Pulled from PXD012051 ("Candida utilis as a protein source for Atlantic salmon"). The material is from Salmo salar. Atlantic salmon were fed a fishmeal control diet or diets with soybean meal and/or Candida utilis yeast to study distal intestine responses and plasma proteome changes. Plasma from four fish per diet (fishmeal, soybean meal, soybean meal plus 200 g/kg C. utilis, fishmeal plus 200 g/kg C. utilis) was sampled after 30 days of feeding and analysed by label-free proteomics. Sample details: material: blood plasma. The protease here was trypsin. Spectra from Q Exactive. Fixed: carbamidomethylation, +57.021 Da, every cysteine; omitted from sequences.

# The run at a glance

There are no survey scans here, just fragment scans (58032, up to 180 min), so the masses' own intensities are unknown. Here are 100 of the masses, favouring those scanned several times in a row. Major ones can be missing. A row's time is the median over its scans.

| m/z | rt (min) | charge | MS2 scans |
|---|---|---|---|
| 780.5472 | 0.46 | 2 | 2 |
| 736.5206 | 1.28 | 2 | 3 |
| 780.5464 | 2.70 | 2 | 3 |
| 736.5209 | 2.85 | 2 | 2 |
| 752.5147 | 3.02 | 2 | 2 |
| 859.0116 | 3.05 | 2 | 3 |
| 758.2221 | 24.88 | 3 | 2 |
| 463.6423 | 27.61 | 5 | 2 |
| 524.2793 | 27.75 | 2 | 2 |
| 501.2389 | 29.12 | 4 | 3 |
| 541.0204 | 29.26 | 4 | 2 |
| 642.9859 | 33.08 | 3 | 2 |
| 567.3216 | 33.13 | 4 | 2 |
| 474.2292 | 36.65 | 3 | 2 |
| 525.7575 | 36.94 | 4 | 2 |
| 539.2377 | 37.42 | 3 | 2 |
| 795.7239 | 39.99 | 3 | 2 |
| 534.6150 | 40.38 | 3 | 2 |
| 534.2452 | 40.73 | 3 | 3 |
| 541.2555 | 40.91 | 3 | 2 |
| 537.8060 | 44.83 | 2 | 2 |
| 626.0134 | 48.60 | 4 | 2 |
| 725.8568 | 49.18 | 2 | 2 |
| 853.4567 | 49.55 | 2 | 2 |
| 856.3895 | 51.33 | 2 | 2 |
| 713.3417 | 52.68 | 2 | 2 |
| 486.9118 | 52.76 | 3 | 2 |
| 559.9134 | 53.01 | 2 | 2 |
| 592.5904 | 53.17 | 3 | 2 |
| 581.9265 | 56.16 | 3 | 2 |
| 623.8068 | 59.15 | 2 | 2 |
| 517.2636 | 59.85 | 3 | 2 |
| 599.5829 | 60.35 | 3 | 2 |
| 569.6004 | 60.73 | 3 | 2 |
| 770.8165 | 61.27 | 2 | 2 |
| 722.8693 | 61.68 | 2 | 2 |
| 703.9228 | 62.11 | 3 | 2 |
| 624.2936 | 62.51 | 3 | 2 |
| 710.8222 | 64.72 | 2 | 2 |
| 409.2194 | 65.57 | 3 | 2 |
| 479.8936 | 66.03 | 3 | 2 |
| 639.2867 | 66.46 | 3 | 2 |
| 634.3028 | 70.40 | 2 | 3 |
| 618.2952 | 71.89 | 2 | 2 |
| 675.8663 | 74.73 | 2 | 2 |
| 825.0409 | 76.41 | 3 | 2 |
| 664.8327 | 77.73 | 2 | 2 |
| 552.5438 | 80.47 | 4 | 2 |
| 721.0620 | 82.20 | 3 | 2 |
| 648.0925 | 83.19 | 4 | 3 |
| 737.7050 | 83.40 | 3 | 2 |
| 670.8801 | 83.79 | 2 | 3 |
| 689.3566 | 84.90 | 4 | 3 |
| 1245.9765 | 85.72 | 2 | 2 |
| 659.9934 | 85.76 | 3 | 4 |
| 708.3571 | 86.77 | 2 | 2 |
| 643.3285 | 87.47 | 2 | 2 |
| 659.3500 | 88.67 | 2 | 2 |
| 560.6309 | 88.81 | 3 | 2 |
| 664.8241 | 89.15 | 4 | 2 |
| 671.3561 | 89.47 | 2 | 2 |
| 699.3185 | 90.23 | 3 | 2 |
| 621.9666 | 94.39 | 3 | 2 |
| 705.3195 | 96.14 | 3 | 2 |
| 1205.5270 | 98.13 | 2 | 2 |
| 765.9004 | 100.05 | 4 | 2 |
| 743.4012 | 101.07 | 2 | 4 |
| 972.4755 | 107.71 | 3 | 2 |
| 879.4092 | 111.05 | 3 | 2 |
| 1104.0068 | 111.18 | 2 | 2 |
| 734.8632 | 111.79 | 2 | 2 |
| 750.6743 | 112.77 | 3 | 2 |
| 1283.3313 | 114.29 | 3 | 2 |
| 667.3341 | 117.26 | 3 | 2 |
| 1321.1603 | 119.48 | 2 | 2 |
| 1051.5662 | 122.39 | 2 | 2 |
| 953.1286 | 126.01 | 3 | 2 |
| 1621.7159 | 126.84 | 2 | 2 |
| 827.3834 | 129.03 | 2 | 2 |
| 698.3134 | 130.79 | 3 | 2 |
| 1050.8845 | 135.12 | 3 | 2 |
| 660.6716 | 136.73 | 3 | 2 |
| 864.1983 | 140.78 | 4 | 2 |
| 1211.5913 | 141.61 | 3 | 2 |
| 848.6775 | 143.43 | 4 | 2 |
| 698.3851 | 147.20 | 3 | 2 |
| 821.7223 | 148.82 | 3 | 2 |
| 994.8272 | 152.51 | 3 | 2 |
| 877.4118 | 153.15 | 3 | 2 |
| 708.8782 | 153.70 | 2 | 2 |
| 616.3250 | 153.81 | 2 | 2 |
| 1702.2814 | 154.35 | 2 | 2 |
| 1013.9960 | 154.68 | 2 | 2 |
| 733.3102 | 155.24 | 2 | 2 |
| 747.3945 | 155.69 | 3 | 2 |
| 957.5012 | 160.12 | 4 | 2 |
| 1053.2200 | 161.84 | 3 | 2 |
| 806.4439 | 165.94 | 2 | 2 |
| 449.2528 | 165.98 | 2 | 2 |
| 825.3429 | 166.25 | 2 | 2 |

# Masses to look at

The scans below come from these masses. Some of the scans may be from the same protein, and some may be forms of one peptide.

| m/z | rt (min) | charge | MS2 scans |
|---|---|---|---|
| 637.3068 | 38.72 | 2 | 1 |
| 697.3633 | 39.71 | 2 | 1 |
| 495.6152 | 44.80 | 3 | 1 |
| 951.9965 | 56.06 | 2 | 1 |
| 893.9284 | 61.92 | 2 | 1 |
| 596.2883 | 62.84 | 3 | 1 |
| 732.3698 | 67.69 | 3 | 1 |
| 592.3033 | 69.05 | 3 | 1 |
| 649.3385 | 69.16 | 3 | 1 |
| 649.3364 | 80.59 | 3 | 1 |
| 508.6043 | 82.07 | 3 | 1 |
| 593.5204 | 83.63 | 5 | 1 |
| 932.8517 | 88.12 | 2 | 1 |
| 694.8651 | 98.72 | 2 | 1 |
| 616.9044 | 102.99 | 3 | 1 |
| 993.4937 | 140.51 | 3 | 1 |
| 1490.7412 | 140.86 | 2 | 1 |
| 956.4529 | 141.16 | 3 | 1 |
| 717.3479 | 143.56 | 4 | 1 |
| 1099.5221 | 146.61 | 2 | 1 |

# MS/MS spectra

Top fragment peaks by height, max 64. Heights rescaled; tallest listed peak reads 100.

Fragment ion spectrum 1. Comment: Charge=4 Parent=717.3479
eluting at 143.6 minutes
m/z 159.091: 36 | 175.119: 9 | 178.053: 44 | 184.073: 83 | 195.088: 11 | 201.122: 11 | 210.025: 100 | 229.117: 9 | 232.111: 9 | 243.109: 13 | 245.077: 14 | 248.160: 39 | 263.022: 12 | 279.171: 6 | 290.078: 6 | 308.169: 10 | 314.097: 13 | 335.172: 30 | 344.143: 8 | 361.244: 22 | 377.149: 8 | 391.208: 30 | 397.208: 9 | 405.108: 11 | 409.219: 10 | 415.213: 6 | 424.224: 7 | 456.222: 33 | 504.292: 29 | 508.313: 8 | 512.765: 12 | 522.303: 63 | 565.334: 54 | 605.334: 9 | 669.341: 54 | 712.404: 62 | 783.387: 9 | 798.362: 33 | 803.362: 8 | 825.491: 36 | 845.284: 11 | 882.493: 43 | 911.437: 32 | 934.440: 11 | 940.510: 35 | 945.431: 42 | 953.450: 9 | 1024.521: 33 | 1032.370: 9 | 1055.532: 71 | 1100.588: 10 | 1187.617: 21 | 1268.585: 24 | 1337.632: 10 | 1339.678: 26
Assigned peaks: {"y9": 1055.53, "b5": 522.30, "y6": 712.40, "b6": 669.34, "y5": 565.33, "y2": 248.16, "y7": 825.49, "y8": 940.51, "b8 2+": 456.22, "b9": 1024.52, "b8": 911.44, "b4-H2O": 391.21, "b6 2+": 335.17, "b5-H2O": 504.29, "y12": 1339.68, "b11": 1268.59, "y3": 361.24, "int DE": 245.08, "int NQ": 243.11, "b9 2+": 512.77, "int DEC": 405.11, "int ID-CO": 201.12, "b2": 195.09, "b3": 308.17, "b4": 409.22, "int ID": 229.12, "b7": 783.39, "int LDD": 344.14, "y4": 508.31, "int EC": 290.08}
What it could be:
#1 HGITIM[+15.9949]NQIDECVGNLDDLFGFLTK	99%
From: Alpha-globin (Q91990)

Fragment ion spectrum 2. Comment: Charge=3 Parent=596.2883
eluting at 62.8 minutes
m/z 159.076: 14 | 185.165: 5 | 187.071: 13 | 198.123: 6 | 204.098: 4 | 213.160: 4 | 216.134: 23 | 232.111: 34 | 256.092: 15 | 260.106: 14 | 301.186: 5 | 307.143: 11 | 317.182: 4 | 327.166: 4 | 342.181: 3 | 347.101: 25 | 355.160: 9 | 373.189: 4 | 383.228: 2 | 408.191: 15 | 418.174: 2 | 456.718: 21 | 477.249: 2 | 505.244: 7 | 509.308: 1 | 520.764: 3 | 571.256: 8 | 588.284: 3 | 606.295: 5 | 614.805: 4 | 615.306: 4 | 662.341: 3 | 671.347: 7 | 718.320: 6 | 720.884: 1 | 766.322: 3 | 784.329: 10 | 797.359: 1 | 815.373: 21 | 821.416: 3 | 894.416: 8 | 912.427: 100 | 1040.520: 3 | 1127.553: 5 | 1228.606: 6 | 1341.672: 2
Assigned peaks: {"y7": 912.43, "int CV-CO": 232.11, "b3": 347.10, "int SK": 216.13, "y6": 815.37, "y7 2+": 456.72, "y3": 408.19, "a2": 159.08, "int CV": 260.11, "b2": 187.07, "y2": 307.14, "y4": 571.26, "y7-H2O": 894.42, "int PPFY": 505.24, "y11 2+": 671.35, "y5": 718.32, "y10": 1228.61, "int SK-H2O": 198.12, "int VL-CO": 185.17, "y9": 1127.55, "y10-NH3 2+": 606.30, "int TSK": 317.18, "int VL": 213.16, "y10 2+ 13C": 615.31, "y10 2+": 614.81, "int CVL": 373.19, "y8": 1040.52, "y11-H2O 2+": 662.34, "y8 2+": 520.76, "int PPFYTC": 766.32, "int PPF": 342.18, "y11": 1341.67, "y12 2+": 720.88, "y6-H2O": 797.36}
What it could be:
#1 GECVLTSKPPFYTCK	99%
From: trypsin (habp2, A0A1S3N3C0)

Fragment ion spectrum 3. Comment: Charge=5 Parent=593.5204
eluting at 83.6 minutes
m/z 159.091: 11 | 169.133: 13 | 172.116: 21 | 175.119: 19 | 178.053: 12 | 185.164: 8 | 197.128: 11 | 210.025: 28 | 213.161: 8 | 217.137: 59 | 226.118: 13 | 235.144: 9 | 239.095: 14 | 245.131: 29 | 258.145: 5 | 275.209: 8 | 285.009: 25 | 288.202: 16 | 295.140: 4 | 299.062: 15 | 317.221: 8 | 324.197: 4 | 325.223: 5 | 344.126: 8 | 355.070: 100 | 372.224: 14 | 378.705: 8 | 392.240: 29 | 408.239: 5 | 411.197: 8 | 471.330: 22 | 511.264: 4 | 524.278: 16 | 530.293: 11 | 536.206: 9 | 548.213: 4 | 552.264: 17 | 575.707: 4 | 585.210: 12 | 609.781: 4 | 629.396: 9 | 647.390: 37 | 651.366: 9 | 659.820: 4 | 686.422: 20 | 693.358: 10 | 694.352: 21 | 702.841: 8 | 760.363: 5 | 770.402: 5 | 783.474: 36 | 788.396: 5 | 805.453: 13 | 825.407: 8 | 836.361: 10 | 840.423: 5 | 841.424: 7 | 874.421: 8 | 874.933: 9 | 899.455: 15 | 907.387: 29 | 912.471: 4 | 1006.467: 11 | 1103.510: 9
Assigned peaks: {"a2": 217.14, "y8": 783.47, "b2": 245.13, "y8 2+": 392.24, "y4": 471.33, "y7": 686.42, "int APG": 226.12, "W immonium": 159.09, "y6": 629.40, "y2": 275.21, "int ASV": 258.15, "int PVK": 325.22}
What it could be:
#1 MLVVYPQTKAYFSHWASVAPGSAPVKK as its M+1 isotope	60%
From: Alpha-globin (Q91990), if the peptide is right

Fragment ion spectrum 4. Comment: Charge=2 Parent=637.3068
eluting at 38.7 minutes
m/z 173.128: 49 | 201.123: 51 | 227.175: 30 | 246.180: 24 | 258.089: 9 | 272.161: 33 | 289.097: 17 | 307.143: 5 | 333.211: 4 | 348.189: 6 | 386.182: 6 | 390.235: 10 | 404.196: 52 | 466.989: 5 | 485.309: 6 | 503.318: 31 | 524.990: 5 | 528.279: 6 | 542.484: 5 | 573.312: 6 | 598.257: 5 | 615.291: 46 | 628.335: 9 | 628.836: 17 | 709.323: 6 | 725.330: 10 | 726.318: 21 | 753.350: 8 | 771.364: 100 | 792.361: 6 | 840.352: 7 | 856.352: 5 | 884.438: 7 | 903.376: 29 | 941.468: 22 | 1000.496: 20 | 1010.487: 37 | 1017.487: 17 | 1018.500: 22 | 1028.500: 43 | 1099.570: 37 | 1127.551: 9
Assigned peaks: {"y3": 404.20, "b2": 201.12, "a2": 173.13, "y5": 615.29, "b3": 272.16, "y7": 903.38, "y6-NH3": 726.32, "y3-H2O": 386.18, "y2": 307.14}
What it could be:
#1 SLAVCQPNPCK	99%
From: trypsin (habp2, A0A1S3N3C0)

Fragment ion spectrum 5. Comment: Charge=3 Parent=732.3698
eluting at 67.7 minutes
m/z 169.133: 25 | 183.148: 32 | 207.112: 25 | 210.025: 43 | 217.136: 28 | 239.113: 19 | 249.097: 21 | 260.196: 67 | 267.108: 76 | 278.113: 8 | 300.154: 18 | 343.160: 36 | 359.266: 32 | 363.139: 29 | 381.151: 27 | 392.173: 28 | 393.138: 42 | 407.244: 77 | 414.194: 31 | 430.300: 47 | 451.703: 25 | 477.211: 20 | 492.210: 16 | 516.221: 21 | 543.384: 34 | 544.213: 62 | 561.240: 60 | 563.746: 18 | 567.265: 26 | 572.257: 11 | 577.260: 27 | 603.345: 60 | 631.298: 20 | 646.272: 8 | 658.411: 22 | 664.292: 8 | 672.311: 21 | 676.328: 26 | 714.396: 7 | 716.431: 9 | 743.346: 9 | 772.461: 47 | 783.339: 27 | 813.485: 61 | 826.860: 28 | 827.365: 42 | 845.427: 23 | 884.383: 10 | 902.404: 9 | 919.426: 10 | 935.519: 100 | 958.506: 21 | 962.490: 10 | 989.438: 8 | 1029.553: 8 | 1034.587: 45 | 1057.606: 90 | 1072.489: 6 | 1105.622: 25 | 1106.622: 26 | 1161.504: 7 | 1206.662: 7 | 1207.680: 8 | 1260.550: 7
Assigned peaks: {"y8": 935.52, "b2": 267.11, "y2": 260.20, "b4": 544.21, "y7": 772.46, "y4": 430.30, "y9": 1034.59, "int YND": 393.14, "b14 2+ 13C": 827.37, "int NDI": 343.16, "y5": 543.38, "y3": 359.27, "int NDIA": 414.19, "b3-H2O": 363.14, "b14 2+": 826.86, "b6-H2O 2+": 392.17, "b6-H2O": 783.34, "b3": 381.15, "y10 13C": 1106.62, "b7 2+": 451.70, "y10": 1105.62, "y6": 658.41, "a4": 516.22, "b2-H2O": 249.10, "b5": 672.31, "a2": 239.11, "int DIA": 300.15, "int VYND": 492.21, "b10-H2O 2+": 572.26, "b7-H2O": 884.38, "b7": 902.40, "int NY": 278.11, "b8": 989.44, "b10": 1161.50, "y11": 1206.66}
What it could be:
#1 HENYKETSTAVYNDIAVLK	99%
From: trypsin (habp2, A0A1S3N3C0)

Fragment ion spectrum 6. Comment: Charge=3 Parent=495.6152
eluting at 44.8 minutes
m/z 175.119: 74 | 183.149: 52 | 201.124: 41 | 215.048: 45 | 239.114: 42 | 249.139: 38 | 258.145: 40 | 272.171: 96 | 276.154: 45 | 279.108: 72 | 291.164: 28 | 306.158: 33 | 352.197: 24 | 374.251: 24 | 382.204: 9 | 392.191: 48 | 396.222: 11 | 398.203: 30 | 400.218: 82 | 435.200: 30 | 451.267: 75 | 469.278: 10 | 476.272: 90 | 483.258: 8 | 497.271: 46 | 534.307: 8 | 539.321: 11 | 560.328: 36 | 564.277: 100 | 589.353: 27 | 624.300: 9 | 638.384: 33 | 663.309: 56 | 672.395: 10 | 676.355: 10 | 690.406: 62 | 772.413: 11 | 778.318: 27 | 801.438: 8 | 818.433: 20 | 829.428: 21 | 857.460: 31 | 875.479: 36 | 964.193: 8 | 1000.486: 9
Assigned peaks: {"y4": 476.27, "b4": 400.22, "y6": 690.41, "b5": 497.27, "y2": 276.15, "y2-H2O": 258.15, "b5 2+": 249.14, "y8": 875.48, "y8-H2O": 857.46, "y5": 589.35, "int PIGQ": 396.22, "y6-H2O": 672.40, "a5": 469.28, "b4-H2O": 382.20, "y10-H2O 2+": 534.31, "y7-NH3": 801.44}
What it could be:
#1 GKDVPIGQTITVEK	99%
From: trypsin (habp2, A0A1S3N3C0)

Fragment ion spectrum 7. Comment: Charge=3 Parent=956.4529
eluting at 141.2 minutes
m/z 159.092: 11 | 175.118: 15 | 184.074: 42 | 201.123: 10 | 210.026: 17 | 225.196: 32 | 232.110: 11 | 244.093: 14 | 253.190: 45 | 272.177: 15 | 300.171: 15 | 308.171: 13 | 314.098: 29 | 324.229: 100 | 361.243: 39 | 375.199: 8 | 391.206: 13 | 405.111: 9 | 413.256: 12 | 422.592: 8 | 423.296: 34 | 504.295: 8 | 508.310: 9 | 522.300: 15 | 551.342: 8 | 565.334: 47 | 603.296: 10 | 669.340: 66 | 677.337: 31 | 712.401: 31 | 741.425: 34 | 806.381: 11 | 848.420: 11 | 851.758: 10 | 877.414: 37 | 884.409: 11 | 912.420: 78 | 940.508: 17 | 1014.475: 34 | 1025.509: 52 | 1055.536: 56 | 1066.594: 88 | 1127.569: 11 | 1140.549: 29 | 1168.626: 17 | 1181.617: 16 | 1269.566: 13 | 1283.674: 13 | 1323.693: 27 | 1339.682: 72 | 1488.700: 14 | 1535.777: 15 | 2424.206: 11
Against scan 1, the neutral mass is about 0.97 Da heavier. The peaks in common include scan 1's b6, y3, y4, y5, y6, y8, y9 and y12. Moved by the same mass: scan 1's b8 to 912.42, b9 to 1025.51, b11 to 1269.57.
Assigned peaks: {"b8": 912.42, "y12": 1339.68, "b6": 669.34, "y9": 1055.54, "b9": 1025.51, "y5": 565.33, "y3": 361.24, "y6": 712.40, "b10": 1140.55, "y10": 1168.63, "y8": 940.51, "b5": 522.30, "int N[+0.9840]Q": 244.09, "b11": 1269.57, "b4-H2O": 391.21, "b3": 308.17, "b8-CH4SO": 848.42, "y4": 508.31, "b5-H2O": 504.30}
What it could be:
#1 HGITIM[+15.9949]N[+0.9840]QIDECVGNLDDLFGFLTK	65%
#2 HGITIM[+15.9949]NQ[+0.9840]IDECVGNLDDLFGFLTK	35%
The site of the modification is ambiguous.
From: Alpha-globin (Q91990)

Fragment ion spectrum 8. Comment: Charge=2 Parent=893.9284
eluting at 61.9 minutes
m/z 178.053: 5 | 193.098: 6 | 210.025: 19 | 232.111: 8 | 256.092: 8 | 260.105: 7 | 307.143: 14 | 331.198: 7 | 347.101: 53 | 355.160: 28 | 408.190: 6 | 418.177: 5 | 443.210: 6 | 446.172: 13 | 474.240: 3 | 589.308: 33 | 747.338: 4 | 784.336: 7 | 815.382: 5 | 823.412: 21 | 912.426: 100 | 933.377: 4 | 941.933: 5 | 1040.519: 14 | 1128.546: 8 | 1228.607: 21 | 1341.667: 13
The same neutral mass as scan 2, in a different charge state. Recurring here: that scan's b3, y2, y3, y6, y7, y8, y10 and y11.
Assigned peaks: {"y7": 912.43, "b3": 347.10, "y10": 1228.61, "y2": 307.14, "y8": 1040.52, "y11": 1341.67, "b4": 446.17, "int CV-CO": 232.11, "int CV": 260.11, "y3": 408.19, "y6": 815.38, "a4": 418.18, "b7": 747.34, "int CVLT": 474.24}
What it could be:
#1 GECVLTSKPPFYTCK	99%
From: trypsin (habp2, A0A1S3N3C0)

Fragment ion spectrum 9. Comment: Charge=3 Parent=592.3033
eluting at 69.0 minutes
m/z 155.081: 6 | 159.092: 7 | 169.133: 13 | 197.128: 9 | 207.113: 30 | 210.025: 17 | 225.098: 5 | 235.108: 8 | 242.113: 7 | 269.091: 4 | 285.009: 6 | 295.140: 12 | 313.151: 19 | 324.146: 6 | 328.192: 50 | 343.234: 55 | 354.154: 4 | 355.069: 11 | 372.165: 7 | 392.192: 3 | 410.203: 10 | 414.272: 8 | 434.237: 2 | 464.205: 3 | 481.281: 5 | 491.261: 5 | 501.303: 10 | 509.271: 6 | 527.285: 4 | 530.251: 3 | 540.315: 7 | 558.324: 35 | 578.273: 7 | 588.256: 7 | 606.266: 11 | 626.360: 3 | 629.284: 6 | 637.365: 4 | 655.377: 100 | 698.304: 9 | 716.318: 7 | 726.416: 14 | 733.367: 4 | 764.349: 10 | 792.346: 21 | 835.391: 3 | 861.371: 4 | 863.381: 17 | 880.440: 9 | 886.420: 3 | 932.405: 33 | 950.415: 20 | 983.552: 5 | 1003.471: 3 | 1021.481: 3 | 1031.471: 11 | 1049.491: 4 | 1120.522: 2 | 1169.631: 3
Assigned peaks: {"y7": 655.38, "y3": 343.23, "y7 2+": 328.19, "y6": 558.32, "b8-H2O": 932.41, "a2": 207.11, "b6": 792.35, "b8": 950.42, "int APGS": 313.15, "b7": 863.38, "y8": 726.42, "int PV-CO": 169.13, "b5": 606.27, "b9-H2O": 1031.47, "int PGSAP": 410.20, "a6": 764.35, "y5": 501.30, "int PV": 197.13, "b2": 235.11, "y4": 414.27, "int FSH": 372.17, "int PGS": 242.11, "a5": 578.27, "b5-H2O": 588.26, "W immonium": 159.09, "y6-H2O": 540.32, "int HW": 324.15, "int PG": 155.08, "int PGSAPV": 509.27, "int SH": 225.10, "y11": 983.55, "y7-H2O": 637.37, "b9": 1049.49, "int FSH-H2O": 354.15, "a7": 835.39, "y12": 1169.63, "b10": 1120.52}
What it could be:
#1 AYFSHWASVAPGSAPVK	99%
From: Alpha-globin (Q91990)

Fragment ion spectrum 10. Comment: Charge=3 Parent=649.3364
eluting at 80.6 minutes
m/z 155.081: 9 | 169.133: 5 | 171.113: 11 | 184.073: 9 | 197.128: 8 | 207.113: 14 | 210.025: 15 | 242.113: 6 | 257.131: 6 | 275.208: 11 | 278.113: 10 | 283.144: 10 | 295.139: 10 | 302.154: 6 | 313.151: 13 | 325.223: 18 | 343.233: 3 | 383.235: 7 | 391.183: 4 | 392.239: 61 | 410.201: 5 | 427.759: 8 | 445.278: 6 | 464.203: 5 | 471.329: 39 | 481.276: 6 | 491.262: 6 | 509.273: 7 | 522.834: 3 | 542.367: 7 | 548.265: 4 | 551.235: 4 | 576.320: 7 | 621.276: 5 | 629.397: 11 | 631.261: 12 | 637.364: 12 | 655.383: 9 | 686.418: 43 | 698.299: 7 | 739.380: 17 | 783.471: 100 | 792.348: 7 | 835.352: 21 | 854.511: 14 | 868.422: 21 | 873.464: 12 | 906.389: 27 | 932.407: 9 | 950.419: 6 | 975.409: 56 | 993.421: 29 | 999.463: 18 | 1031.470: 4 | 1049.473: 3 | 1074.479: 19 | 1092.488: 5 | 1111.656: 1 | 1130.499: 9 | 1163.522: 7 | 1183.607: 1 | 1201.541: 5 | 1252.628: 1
Assigned peaks: {"y8": 783.47, "y8 2+": 392.24, "b8-H2O": 975.41, "y7": 686.42, "y4": 471.33, "b8": 993.42, "b7": 906.39, "b6": 835.35, "b9-H2O": 1074.48, "int PVK": 325.22, "y9": 854.51, "int APGS": 313.15, "b5-H2O": 631.26, "y6": 629.40, "int VA": 171.11, "y2": 275.21, "b2": 278.11, "int PG": 155.08, "y9 2+": 427.76, "int PV": 197.13, "y5": 542.37, "b10": 1163.52, "y8-H2O 2+": 383.24, "int PGSAPV": 509.27, "int PGS": 242.11, "b9": 1092.49, "int PV-CO": 169.13, "int PGSAP": 410.20, "y12": 1111.66}
What it could be:
#1 [+43.0058]-AYFSHWASVAPGSAPVKK	85%
From: Alpha-globin (Q91990)

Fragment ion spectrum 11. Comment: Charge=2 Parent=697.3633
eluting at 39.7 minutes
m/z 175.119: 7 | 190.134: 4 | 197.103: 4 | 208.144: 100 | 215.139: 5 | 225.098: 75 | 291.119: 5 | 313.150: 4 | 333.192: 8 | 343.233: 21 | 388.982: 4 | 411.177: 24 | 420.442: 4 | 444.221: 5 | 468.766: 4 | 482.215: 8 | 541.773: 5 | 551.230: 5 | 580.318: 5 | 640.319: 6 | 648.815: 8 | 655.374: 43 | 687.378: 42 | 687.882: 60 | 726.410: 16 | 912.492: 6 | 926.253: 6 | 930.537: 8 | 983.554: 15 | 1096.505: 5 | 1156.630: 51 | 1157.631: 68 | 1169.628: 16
Against scan 9, the neutral mass is about 381.18 Da lighter. The peaks in common include scan 9's y3, y7, y8, y11 and y12. Shifted by that mass: that scan's b6 to 411.18 (b3 here), b7 to 482.22 (b4 here).
Assigned peaks: {"b2": 225.10, "y7": 655.37, "b3": 411.18, "y3": 343.23, "y12": 1169.63, "y8": 726.41, "y11": 983.55, "b4": 482.22, "int WASV": 444.22, "b5-H2O": 551.23, "int APGS": 313.15, "a2": 197.10}
What it could be:
#1 SHWASVAPGSAPVK	90%
From: Alpha-globin (Q91990)

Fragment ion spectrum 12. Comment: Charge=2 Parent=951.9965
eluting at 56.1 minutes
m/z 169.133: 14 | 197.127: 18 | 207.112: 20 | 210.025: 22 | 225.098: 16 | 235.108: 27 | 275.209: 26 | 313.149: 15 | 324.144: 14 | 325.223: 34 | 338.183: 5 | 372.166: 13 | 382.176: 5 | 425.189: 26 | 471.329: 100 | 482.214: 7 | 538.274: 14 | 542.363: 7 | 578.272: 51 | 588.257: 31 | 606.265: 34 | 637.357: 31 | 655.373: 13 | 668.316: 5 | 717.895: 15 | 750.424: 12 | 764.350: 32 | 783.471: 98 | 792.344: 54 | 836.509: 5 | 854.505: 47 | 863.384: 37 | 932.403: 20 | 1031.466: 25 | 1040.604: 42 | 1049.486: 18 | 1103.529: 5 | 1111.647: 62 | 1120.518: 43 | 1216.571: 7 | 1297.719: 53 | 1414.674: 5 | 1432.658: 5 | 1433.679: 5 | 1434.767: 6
Against scan 10, this peptide measures about 43.01 Da lighter. The peaks in common include scan 10's y2, y4, y5, y8, y9 and y12. Shifted by that mass: that scan's b2 to 235.11, b6 to 792.34, b7 to 863.38, b9 to 1049.49, b10 to 1120.52.
Assigned peaks: {"y4": 471.33, "y8": 783.47, "y12": 1111.65, "b6": 792.34, "y13": 1297.72, "a5": 578.27, "y9": 854.51, "b10": 1120.52, "y11": 1040.60, "b7": 863.38, "b5": 606.27, "int PVK": 325.22, "a6": 764.35, "b5-H2O": 588.26, "b2": 235.11, "y2": 275.21, "b9-H2O": 1031.47, "b8-H2O": 932.40, "a2": 207.11, "b9": 1049.49, "int PV": 197.13, "int SH": 225.10, "y14 2+": 717.90, "int APGS": 313.15, "int HW": 324.14, "int PV-CO": 169.13, "int FSH": 372.17, "int SHWA": 482.21, "y5": 542.36, "y14": 1434.77, "y9-H2O": 836.51, "b3": 382.18, "b14": 1432.66}
What it could be:
#1 AYFSHWASVAPGSAPVKK	99%
From: Alpha-globin (Q91990)

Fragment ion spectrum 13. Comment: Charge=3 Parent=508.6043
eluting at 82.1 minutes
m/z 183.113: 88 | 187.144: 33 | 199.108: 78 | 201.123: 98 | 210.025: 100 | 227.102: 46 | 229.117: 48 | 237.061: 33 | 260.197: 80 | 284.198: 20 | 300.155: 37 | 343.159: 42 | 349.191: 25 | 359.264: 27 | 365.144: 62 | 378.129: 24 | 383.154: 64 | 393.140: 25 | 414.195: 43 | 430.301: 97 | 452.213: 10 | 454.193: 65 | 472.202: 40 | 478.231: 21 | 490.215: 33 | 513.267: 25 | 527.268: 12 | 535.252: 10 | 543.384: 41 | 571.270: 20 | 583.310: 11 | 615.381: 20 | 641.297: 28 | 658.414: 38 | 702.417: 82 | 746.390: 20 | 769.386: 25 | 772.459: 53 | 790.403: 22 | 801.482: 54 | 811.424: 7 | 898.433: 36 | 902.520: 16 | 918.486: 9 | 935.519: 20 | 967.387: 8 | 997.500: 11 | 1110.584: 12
Against scan 5, this peptide measures about 671.30 Da lighter. The peaks in common include that scan's y2, y3, y4, y5, y6, y7 and y8. Shifted by that mass: that scan's b10 to 490.22 (b5 here).
Assigned peaks: {"y4": 430.30, "y2": 260.20, "y7": 772.46, "int NDIA": 414.20, "int NDI": 343.16, "y5": 543.38, "b5-H2O": 472.20, "y6": 658.41, "int DIA": 300.16, "b5": 490.22, "y3": 359.26, "int YND": 393.14, "y8": 935.52, "b6-H2O": 571.27, "int IAV": 284.20, "y8-NH3": 918.49}
What it could be:
#1 ETSTAVYNDIAVLK	99%
From: trypsin (habp2, A0A1S3N3C0)

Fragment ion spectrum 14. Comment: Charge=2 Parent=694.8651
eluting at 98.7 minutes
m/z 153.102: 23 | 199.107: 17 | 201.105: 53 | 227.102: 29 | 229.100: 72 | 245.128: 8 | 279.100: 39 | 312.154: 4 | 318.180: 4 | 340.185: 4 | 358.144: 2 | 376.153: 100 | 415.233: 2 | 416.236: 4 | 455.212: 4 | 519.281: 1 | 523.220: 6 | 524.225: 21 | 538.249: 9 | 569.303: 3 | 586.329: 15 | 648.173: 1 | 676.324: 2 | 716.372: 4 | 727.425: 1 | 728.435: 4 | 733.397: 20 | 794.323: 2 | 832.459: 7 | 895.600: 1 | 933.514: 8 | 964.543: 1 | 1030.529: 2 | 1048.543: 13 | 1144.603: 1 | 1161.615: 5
Assigned peaks: {"b2": 227.10, "a2": 199.11, "y9": 1048.54, "y10": 1161.62, "b3": 340.19, "y9-H2O": 1030.53, "y10-NH3": 1144.60}
What it could be:
#1 EPLEARLSTSER as its M+1 isotope	40%
From: Complement C1q subcomponent subunit B (LOC106574670, A0ABM3D4G7), if the peptide is right

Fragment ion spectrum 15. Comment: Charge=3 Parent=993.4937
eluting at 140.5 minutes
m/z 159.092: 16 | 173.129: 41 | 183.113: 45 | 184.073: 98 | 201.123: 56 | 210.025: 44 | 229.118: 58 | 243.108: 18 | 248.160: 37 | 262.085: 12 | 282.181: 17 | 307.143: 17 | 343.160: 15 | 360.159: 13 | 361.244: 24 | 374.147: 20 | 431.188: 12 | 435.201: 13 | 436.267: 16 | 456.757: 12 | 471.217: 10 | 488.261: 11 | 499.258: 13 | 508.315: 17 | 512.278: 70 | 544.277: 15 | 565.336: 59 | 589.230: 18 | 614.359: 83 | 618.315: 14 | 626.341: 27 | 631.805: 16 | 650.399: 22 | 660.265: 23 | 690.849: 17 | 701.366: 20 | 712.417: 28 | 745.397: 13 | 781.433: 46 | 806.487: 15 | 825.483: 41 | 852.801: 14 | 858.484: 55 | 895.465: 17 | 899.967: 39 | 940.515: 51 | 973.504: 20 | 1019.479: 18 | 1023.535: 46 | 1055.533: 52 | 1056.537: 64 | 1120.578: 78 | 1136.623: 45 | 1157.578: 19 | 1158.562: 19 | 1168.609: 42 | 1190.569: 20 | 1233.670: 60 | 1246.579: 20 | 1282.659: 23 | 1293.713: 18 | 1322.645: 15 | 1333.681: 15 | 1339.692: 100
Compared with scan 1, the neutral mass is about 112.10 Da heavier. Shared peaks include scan 1's y3, y4, y5, y6, y7, y8, y9 and y12. Moved by the same mass, divided by the ion's charge: scan 1's b6 to 781.43 (b7 here), b7 to 895.47 (b8 here), b8 to 1023.54 (b9 here), b8 2+ to 512.28 (b9 2+ here), b9 to 1136.62 (b10 here).
Assigned peaks: {"y12": 1339.69, "b9 2+": 512.28, "y9 13C": 1056.54, "y5": 565.34, "y9": 1055.53, "y8": 940.52, "b7": 781.43, "b9": 1023.54, "b10": 1136.62, "y10": 1168.61, "y7": 825.48, "y2": 248.16, "y6": 712.42, "b11 2+": 626.34, "y3": 361.24, "y11": 1282.66, "b6": 650.40, "int MNQ": 374.15, "b8": 895.47, "y4": 508.32, "b12 2+": 690.85, "b4": 436.27, "int NLD": 343.16, "y12-NH3": 1322.65, "int NQID": 471.22}
What it could be:
#1 KHGITIMNQIDECVGNLDDLFGFLTK	99%
From: Alpha-globin (Q91990)

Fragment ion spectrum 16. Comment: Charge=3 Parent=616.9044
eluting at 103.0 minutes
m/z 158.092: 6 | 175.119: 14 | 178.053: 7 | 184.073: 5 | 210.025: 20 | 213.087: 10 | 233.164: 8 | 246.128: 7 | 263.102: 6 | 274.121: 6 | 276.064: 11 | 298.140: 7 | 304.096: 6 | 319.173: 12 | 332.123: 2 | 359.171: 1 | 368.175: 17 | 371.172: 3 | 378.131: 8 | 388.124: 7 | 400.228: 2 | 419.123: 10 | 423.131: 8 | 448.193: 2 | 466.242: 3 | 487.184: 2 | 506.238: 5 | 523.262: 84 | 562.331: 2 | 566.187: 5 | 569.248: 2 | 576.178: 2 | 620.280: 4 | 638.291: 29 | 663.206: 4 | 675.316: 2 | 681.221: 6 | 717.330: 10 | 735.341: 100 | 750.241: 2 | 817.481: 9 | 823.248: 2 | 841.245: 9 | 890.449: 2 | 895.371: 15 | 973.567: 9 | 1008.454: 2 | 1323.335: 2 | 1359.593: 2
Assigned peaks: {"y7": 735.34, "y5": 523.26, "y6": 638.29, "y7 2+": 368.18, "y8": 895.37, "y1": 175.12, "y3": 319.17, "int DC": 276.06, "int PD": 213.09, "b4": 419.12, "y7-H2O": 717.33, "b7": 841.25, "int FDC": 423.13, "int DFD": 378.13, "int CL-CO": 246.13, "int DF": 263.10, "b6": 681.22, "b3": 304.10, "int CL": 274.12, "y1-NH3": 158.09, "b5": 566.19, "y5-NH3": 506.24, "y6-H2O": 620.28, "b6-H2O": 663.21, "y4": 466.24, "int LCP": 371.17, "y9": 1008.45, "y8 2+": 448.19, "b7-H2O": 823.25, "y7-H2O 2+": 359.17}
What it could be:
#1 DGMDFDCLCPDGFSGR	99%
From: trypsin (habp2, A0A1S3N3C0)

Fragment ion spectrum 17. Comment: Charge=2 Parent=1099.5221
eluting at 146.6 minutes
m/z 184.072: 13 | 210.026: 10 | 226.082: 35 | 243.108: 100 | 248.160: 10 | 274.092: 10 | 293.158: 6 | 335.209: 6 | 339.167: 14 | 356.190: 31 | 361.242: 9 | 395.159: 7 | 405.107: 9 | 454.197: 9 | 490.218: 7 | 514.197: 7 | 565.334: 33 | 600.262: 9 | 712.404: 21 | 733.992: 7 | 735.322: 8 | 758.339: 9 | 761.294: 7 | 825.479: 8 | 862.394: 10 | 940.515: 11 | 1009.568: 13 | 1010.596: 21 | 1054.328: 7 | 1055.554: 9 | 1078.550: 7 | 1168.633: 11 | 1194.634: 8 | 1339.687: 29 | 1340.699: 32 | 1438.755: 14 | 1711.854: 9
Against scan 15, this peptide measures about 780.43 Da lighter. Recurring here: that scan's y2, y3, y5, y6, y7, y8, y10 and y12. Shifted by that mass: scan 15's b9 to 243.11 (b2 here), b10 to 356.19 (b3 here).
Assigned peaks: {"b2": 243.11, "b2-NH3": 226.08, "y5": 565.33, "y12 13C": 1340.70, "b3": 356.19, "y12": 1339.69, "y6": 712.40, "b3-NH3": 339.17, "y13": 1438.76, "y10": 1168.63, "y8": 940.52, "y2": 248.16, "b4-NH3": 454.20, "y3": 361.24, "b5": 600.26, "int DEC": 405.11, "y7": 825.48}
What it could be:
#1 NQIDECVGNLDDLFGFLTK	99%
From: Alpha-globin (Q91990)

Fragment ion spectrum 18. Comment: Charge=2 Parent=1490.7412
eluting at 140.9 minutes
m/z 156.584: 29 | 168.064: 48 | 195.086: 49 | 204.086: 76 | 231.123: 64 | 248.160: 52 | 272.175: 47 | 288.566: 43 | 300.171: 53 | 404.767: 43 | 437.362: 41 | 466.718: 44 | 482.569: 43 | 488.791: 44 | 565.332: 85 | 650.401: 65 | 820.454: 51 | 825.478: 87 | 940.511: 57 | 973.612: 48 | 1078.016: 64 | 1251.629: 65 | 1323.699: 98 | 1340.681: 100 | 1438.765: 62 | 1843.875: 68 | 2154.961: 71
Assigned peaks: {"y12": 1340.68, "y7": 825.48, "y5": 565.33, "b19": 2154.96, "y16": 1843.88, "b11": 1251.63, "b6": 650.40, "y8": 940.51, "y2": 248.16, "int HG": 195.09}
What it could be:
#1 KHGITIMNQIDECVGN[+0.9840]LDDLFGFLTK as its M+1 isotope	50%
#2 KHGITIMNQIDECVGNLDDLFGFLTK as its M+2 isotope	40%
The 1 Da shift has two readings: isotope or deamidation.
From: Alpha-globin (Q91990)

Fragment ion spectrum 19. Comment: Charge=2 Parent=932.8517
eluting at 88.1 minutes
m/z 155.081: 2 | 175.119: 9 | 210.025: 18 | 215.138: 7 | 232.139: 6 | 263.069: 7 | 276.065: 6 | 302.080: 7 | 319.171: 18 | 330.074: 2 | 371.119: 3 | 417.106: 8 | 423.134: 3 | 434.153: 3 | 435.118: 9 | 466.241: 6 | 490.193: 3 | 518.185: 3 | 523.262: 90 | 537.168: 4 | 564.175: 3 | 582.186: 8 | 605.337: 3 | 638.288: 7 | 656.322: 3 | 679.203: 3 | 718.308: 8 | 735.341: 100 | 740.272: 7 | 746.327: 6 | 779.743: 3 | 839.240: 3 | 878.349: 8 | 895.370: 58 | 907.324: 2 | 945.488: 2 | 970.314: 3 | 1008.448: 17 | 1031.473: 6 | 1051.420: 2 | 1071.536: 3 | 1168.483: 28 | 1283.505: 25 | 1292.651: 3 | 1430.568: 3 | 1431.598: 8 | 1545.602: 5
Relative to scan 16, this peptide measures about 16.00 Da heavier. Shared peaks include scan 16's y1, y3, y4, y5, y6, y7, y8 and y9. Shifted by that mass: scan 16's b4 to 435.12, b5 to 582.19.
Assigned peaks: {"y7": 735.34, "y5": 523.26, "y8": 895.37, "y10": 1168.48, "y11": 1283.51, "y3": 319.17, "y9": 1008.45, "y1": 175.12, "b4": 435.12, "y8-NH3": 878.35, "y7-NH3": 718.31, "b4-H2O": 417.11, "b5": 582.19, "int M[+15.9949]D": 263.07, "y6": 638.29, "b3-H2O": 302.08, "y4": 466.24, "int DC": 276.07, "y2": 232.14, "y13": 1545.60, "y12": 1430.57, "b6-H2O": 679.20, "b5-CH4SO": 518.19, "b5-H2O": 564.18, "int CLC": 434.15, "b4-CH4SO": 371.12, "int FDC": 423.13, "b7-H2O": 839.24, "b8": 970.31}
What it could be:
#1 DGM[+15.9949]DFDCLCPDGFSGR	99%
From: trypsin (habp2, A0A1S3N3C0)

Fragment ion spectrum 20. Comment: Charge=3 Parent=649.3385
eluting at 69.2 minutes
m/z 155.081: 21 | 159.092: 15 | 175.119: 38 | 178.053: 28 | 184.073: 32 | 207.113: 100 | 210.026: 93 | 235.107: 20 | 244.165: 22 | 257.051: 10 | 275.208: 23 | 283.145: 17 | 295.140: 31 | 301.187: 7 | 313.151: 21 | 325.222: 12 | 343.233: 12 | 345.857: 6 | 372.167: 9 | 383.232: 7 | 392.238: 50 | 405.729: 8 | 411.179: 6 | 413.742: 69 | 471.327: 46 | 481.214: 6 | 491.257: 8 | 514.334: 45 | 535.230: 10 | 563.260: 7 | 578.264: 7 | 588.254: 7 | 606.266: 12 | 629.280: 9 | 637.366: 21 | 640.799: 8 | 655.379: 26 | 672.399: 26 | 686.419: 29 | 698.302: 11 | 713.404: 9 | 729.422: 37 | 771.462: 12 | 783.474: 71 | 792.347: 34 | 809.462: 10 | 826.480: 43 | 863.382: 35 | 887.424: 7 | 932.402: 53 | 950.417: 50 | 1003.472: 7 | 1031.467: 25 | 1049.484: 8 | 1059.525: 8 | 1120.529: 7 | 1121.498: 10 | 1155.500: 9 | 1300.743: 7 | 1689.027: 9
Relative to scan 12, the neutral mass is about 43.02 Da heavier. Recurring here: that scan's b2, b5, b6, b7, b9 and b10. Shifted by that mass: that scan's y4 to 514.33, y8 to 826.48.
Assigned peaks: {"a2": 207.11, "y8 2+": 413.74, "b8-H2O": 932.40, "b8": 950.42, "y4": 514.33, "y8": 826.48, "y7": 729.42, "b7": 863.38, "b6": 792.35, "y6-NH3": 655.38, "y6": 672.40, "b9-H2O": 1031.47, "int PG": 155.08, "int APGS": 313.15, "b2": 235.11, "W immonium": 159.09, "b5": 606.27, "int YFSH": 535.23, "int FSH": 372.17, "b9": 1049.48, "b10": 1120.53, "y2-NH3": 301.19, "b5-H2O": 588.25, "int SHW": 411.18}
What it could be:
#1 AYFSHWASVAPGSAPVK[+43.0058]K	85%
#2 AYFSHWASVAPGSAPVKK[+43.0058]	5%
The site of the modification is ambiguous.
From: Alpha-globin (Q91990)

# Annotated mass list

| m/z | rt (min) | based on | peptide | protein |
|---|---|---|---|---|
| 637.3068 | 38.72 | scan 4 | SLAVCQPNPCK | habp2 |
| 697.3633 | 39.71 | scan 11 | SHWASVAPGSAPVK | Alpha-globin (Q91990) |
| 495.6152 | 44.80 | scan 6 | GKDVPIGQTITVEK | habp2 |
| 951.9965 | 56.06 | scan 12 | AYFSHWASVAPGSAPVKK | Alpha-globin (Q91990) |
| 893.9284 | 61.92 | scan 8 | GECVLTSKPPFYTCK | habp2 |
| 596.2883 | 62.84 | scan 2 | GECVLTSKPPFYTCK | habp2 |
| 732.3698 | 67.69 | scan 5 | HENYKETSTAVYNDIAVLK | habp2 |
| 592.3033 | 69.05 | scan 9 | AYFSHWASVAPGSAPVK | Alpha-globin (Q91990) |
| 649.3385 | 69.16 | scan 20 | AYFSHWASVAPGSAPVK[+43.0058]K (site uncertain) | Alpha-globin (Q91990) |
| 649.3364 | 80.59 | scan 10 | [+43.0058]-AYFSHWASVAPGSAPVKK | Alpha-globin (Q91990) |
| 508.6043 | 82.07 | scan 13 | ETSTAVYNDIAVLK | habp2 |
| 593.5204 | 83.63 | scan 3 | MLVVYPQTKAYFSHWASVAPGSAPVKK as its M+1 isotope (uncertain) | Alpha-globin (Q91990), if the peptide is right |
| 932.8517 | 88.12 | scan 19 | DGM[+15.9949]DFDCLCPDGFSGR | habp2 |
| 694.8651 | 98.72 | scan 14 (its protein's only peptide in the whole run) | EPLEARLSTSER as its M+1 isotope (only a guess) | Complement C1q subcomponent subunit B (A0ABM3D4G7), if the peptide is right (rests on one peptide) |
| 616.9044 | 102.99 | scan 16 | DGMDFDCLCPDGFSGR | habp2 |
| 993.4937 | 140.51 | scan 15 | KHGITIMNQIDECVGNLDDLFGFLTK | Alpha-globin (Q91990) |
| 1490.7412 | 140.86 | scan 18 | KHGITIMNQIDECVGN[+0.9840]LDDLFGFLTK as its M+1 isotope (uncertain) | Alpha-globin (Q91990) |
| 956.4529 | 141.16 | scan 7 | HGITIM[+15.9949]N[+0.9840]QIDECVGNLDDLFGFLTK (site uncertain) | Alpha-globin (Q91990) |
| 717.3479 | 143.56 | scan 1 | HGITIM[+15.9949]NQIDECVGNLDDLFGFLTK | Alpha-globin (Q91990) |
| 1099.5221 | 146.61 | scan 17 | NQIDECVGNLDDLFGFLTK | Alpha-globin (Q91990) |

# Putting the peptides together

- Scans 1, 7, 9, 10, 11, 12, 15, 17, 18 and 20: 6 peptides of Alpha-globin (Q91990). These scans cover residues 42-84 of its 119 residues. Scan 3 may belong here too.
- Scans 2, 4, 5, 6, 8, 13, 16 and 19: 6 peptides of trypsin (habp2, A0A1S3N3C0). These scans cover residues 130-144, 156-166, 174-189, 445-458 and 462-480 of its 623 residues.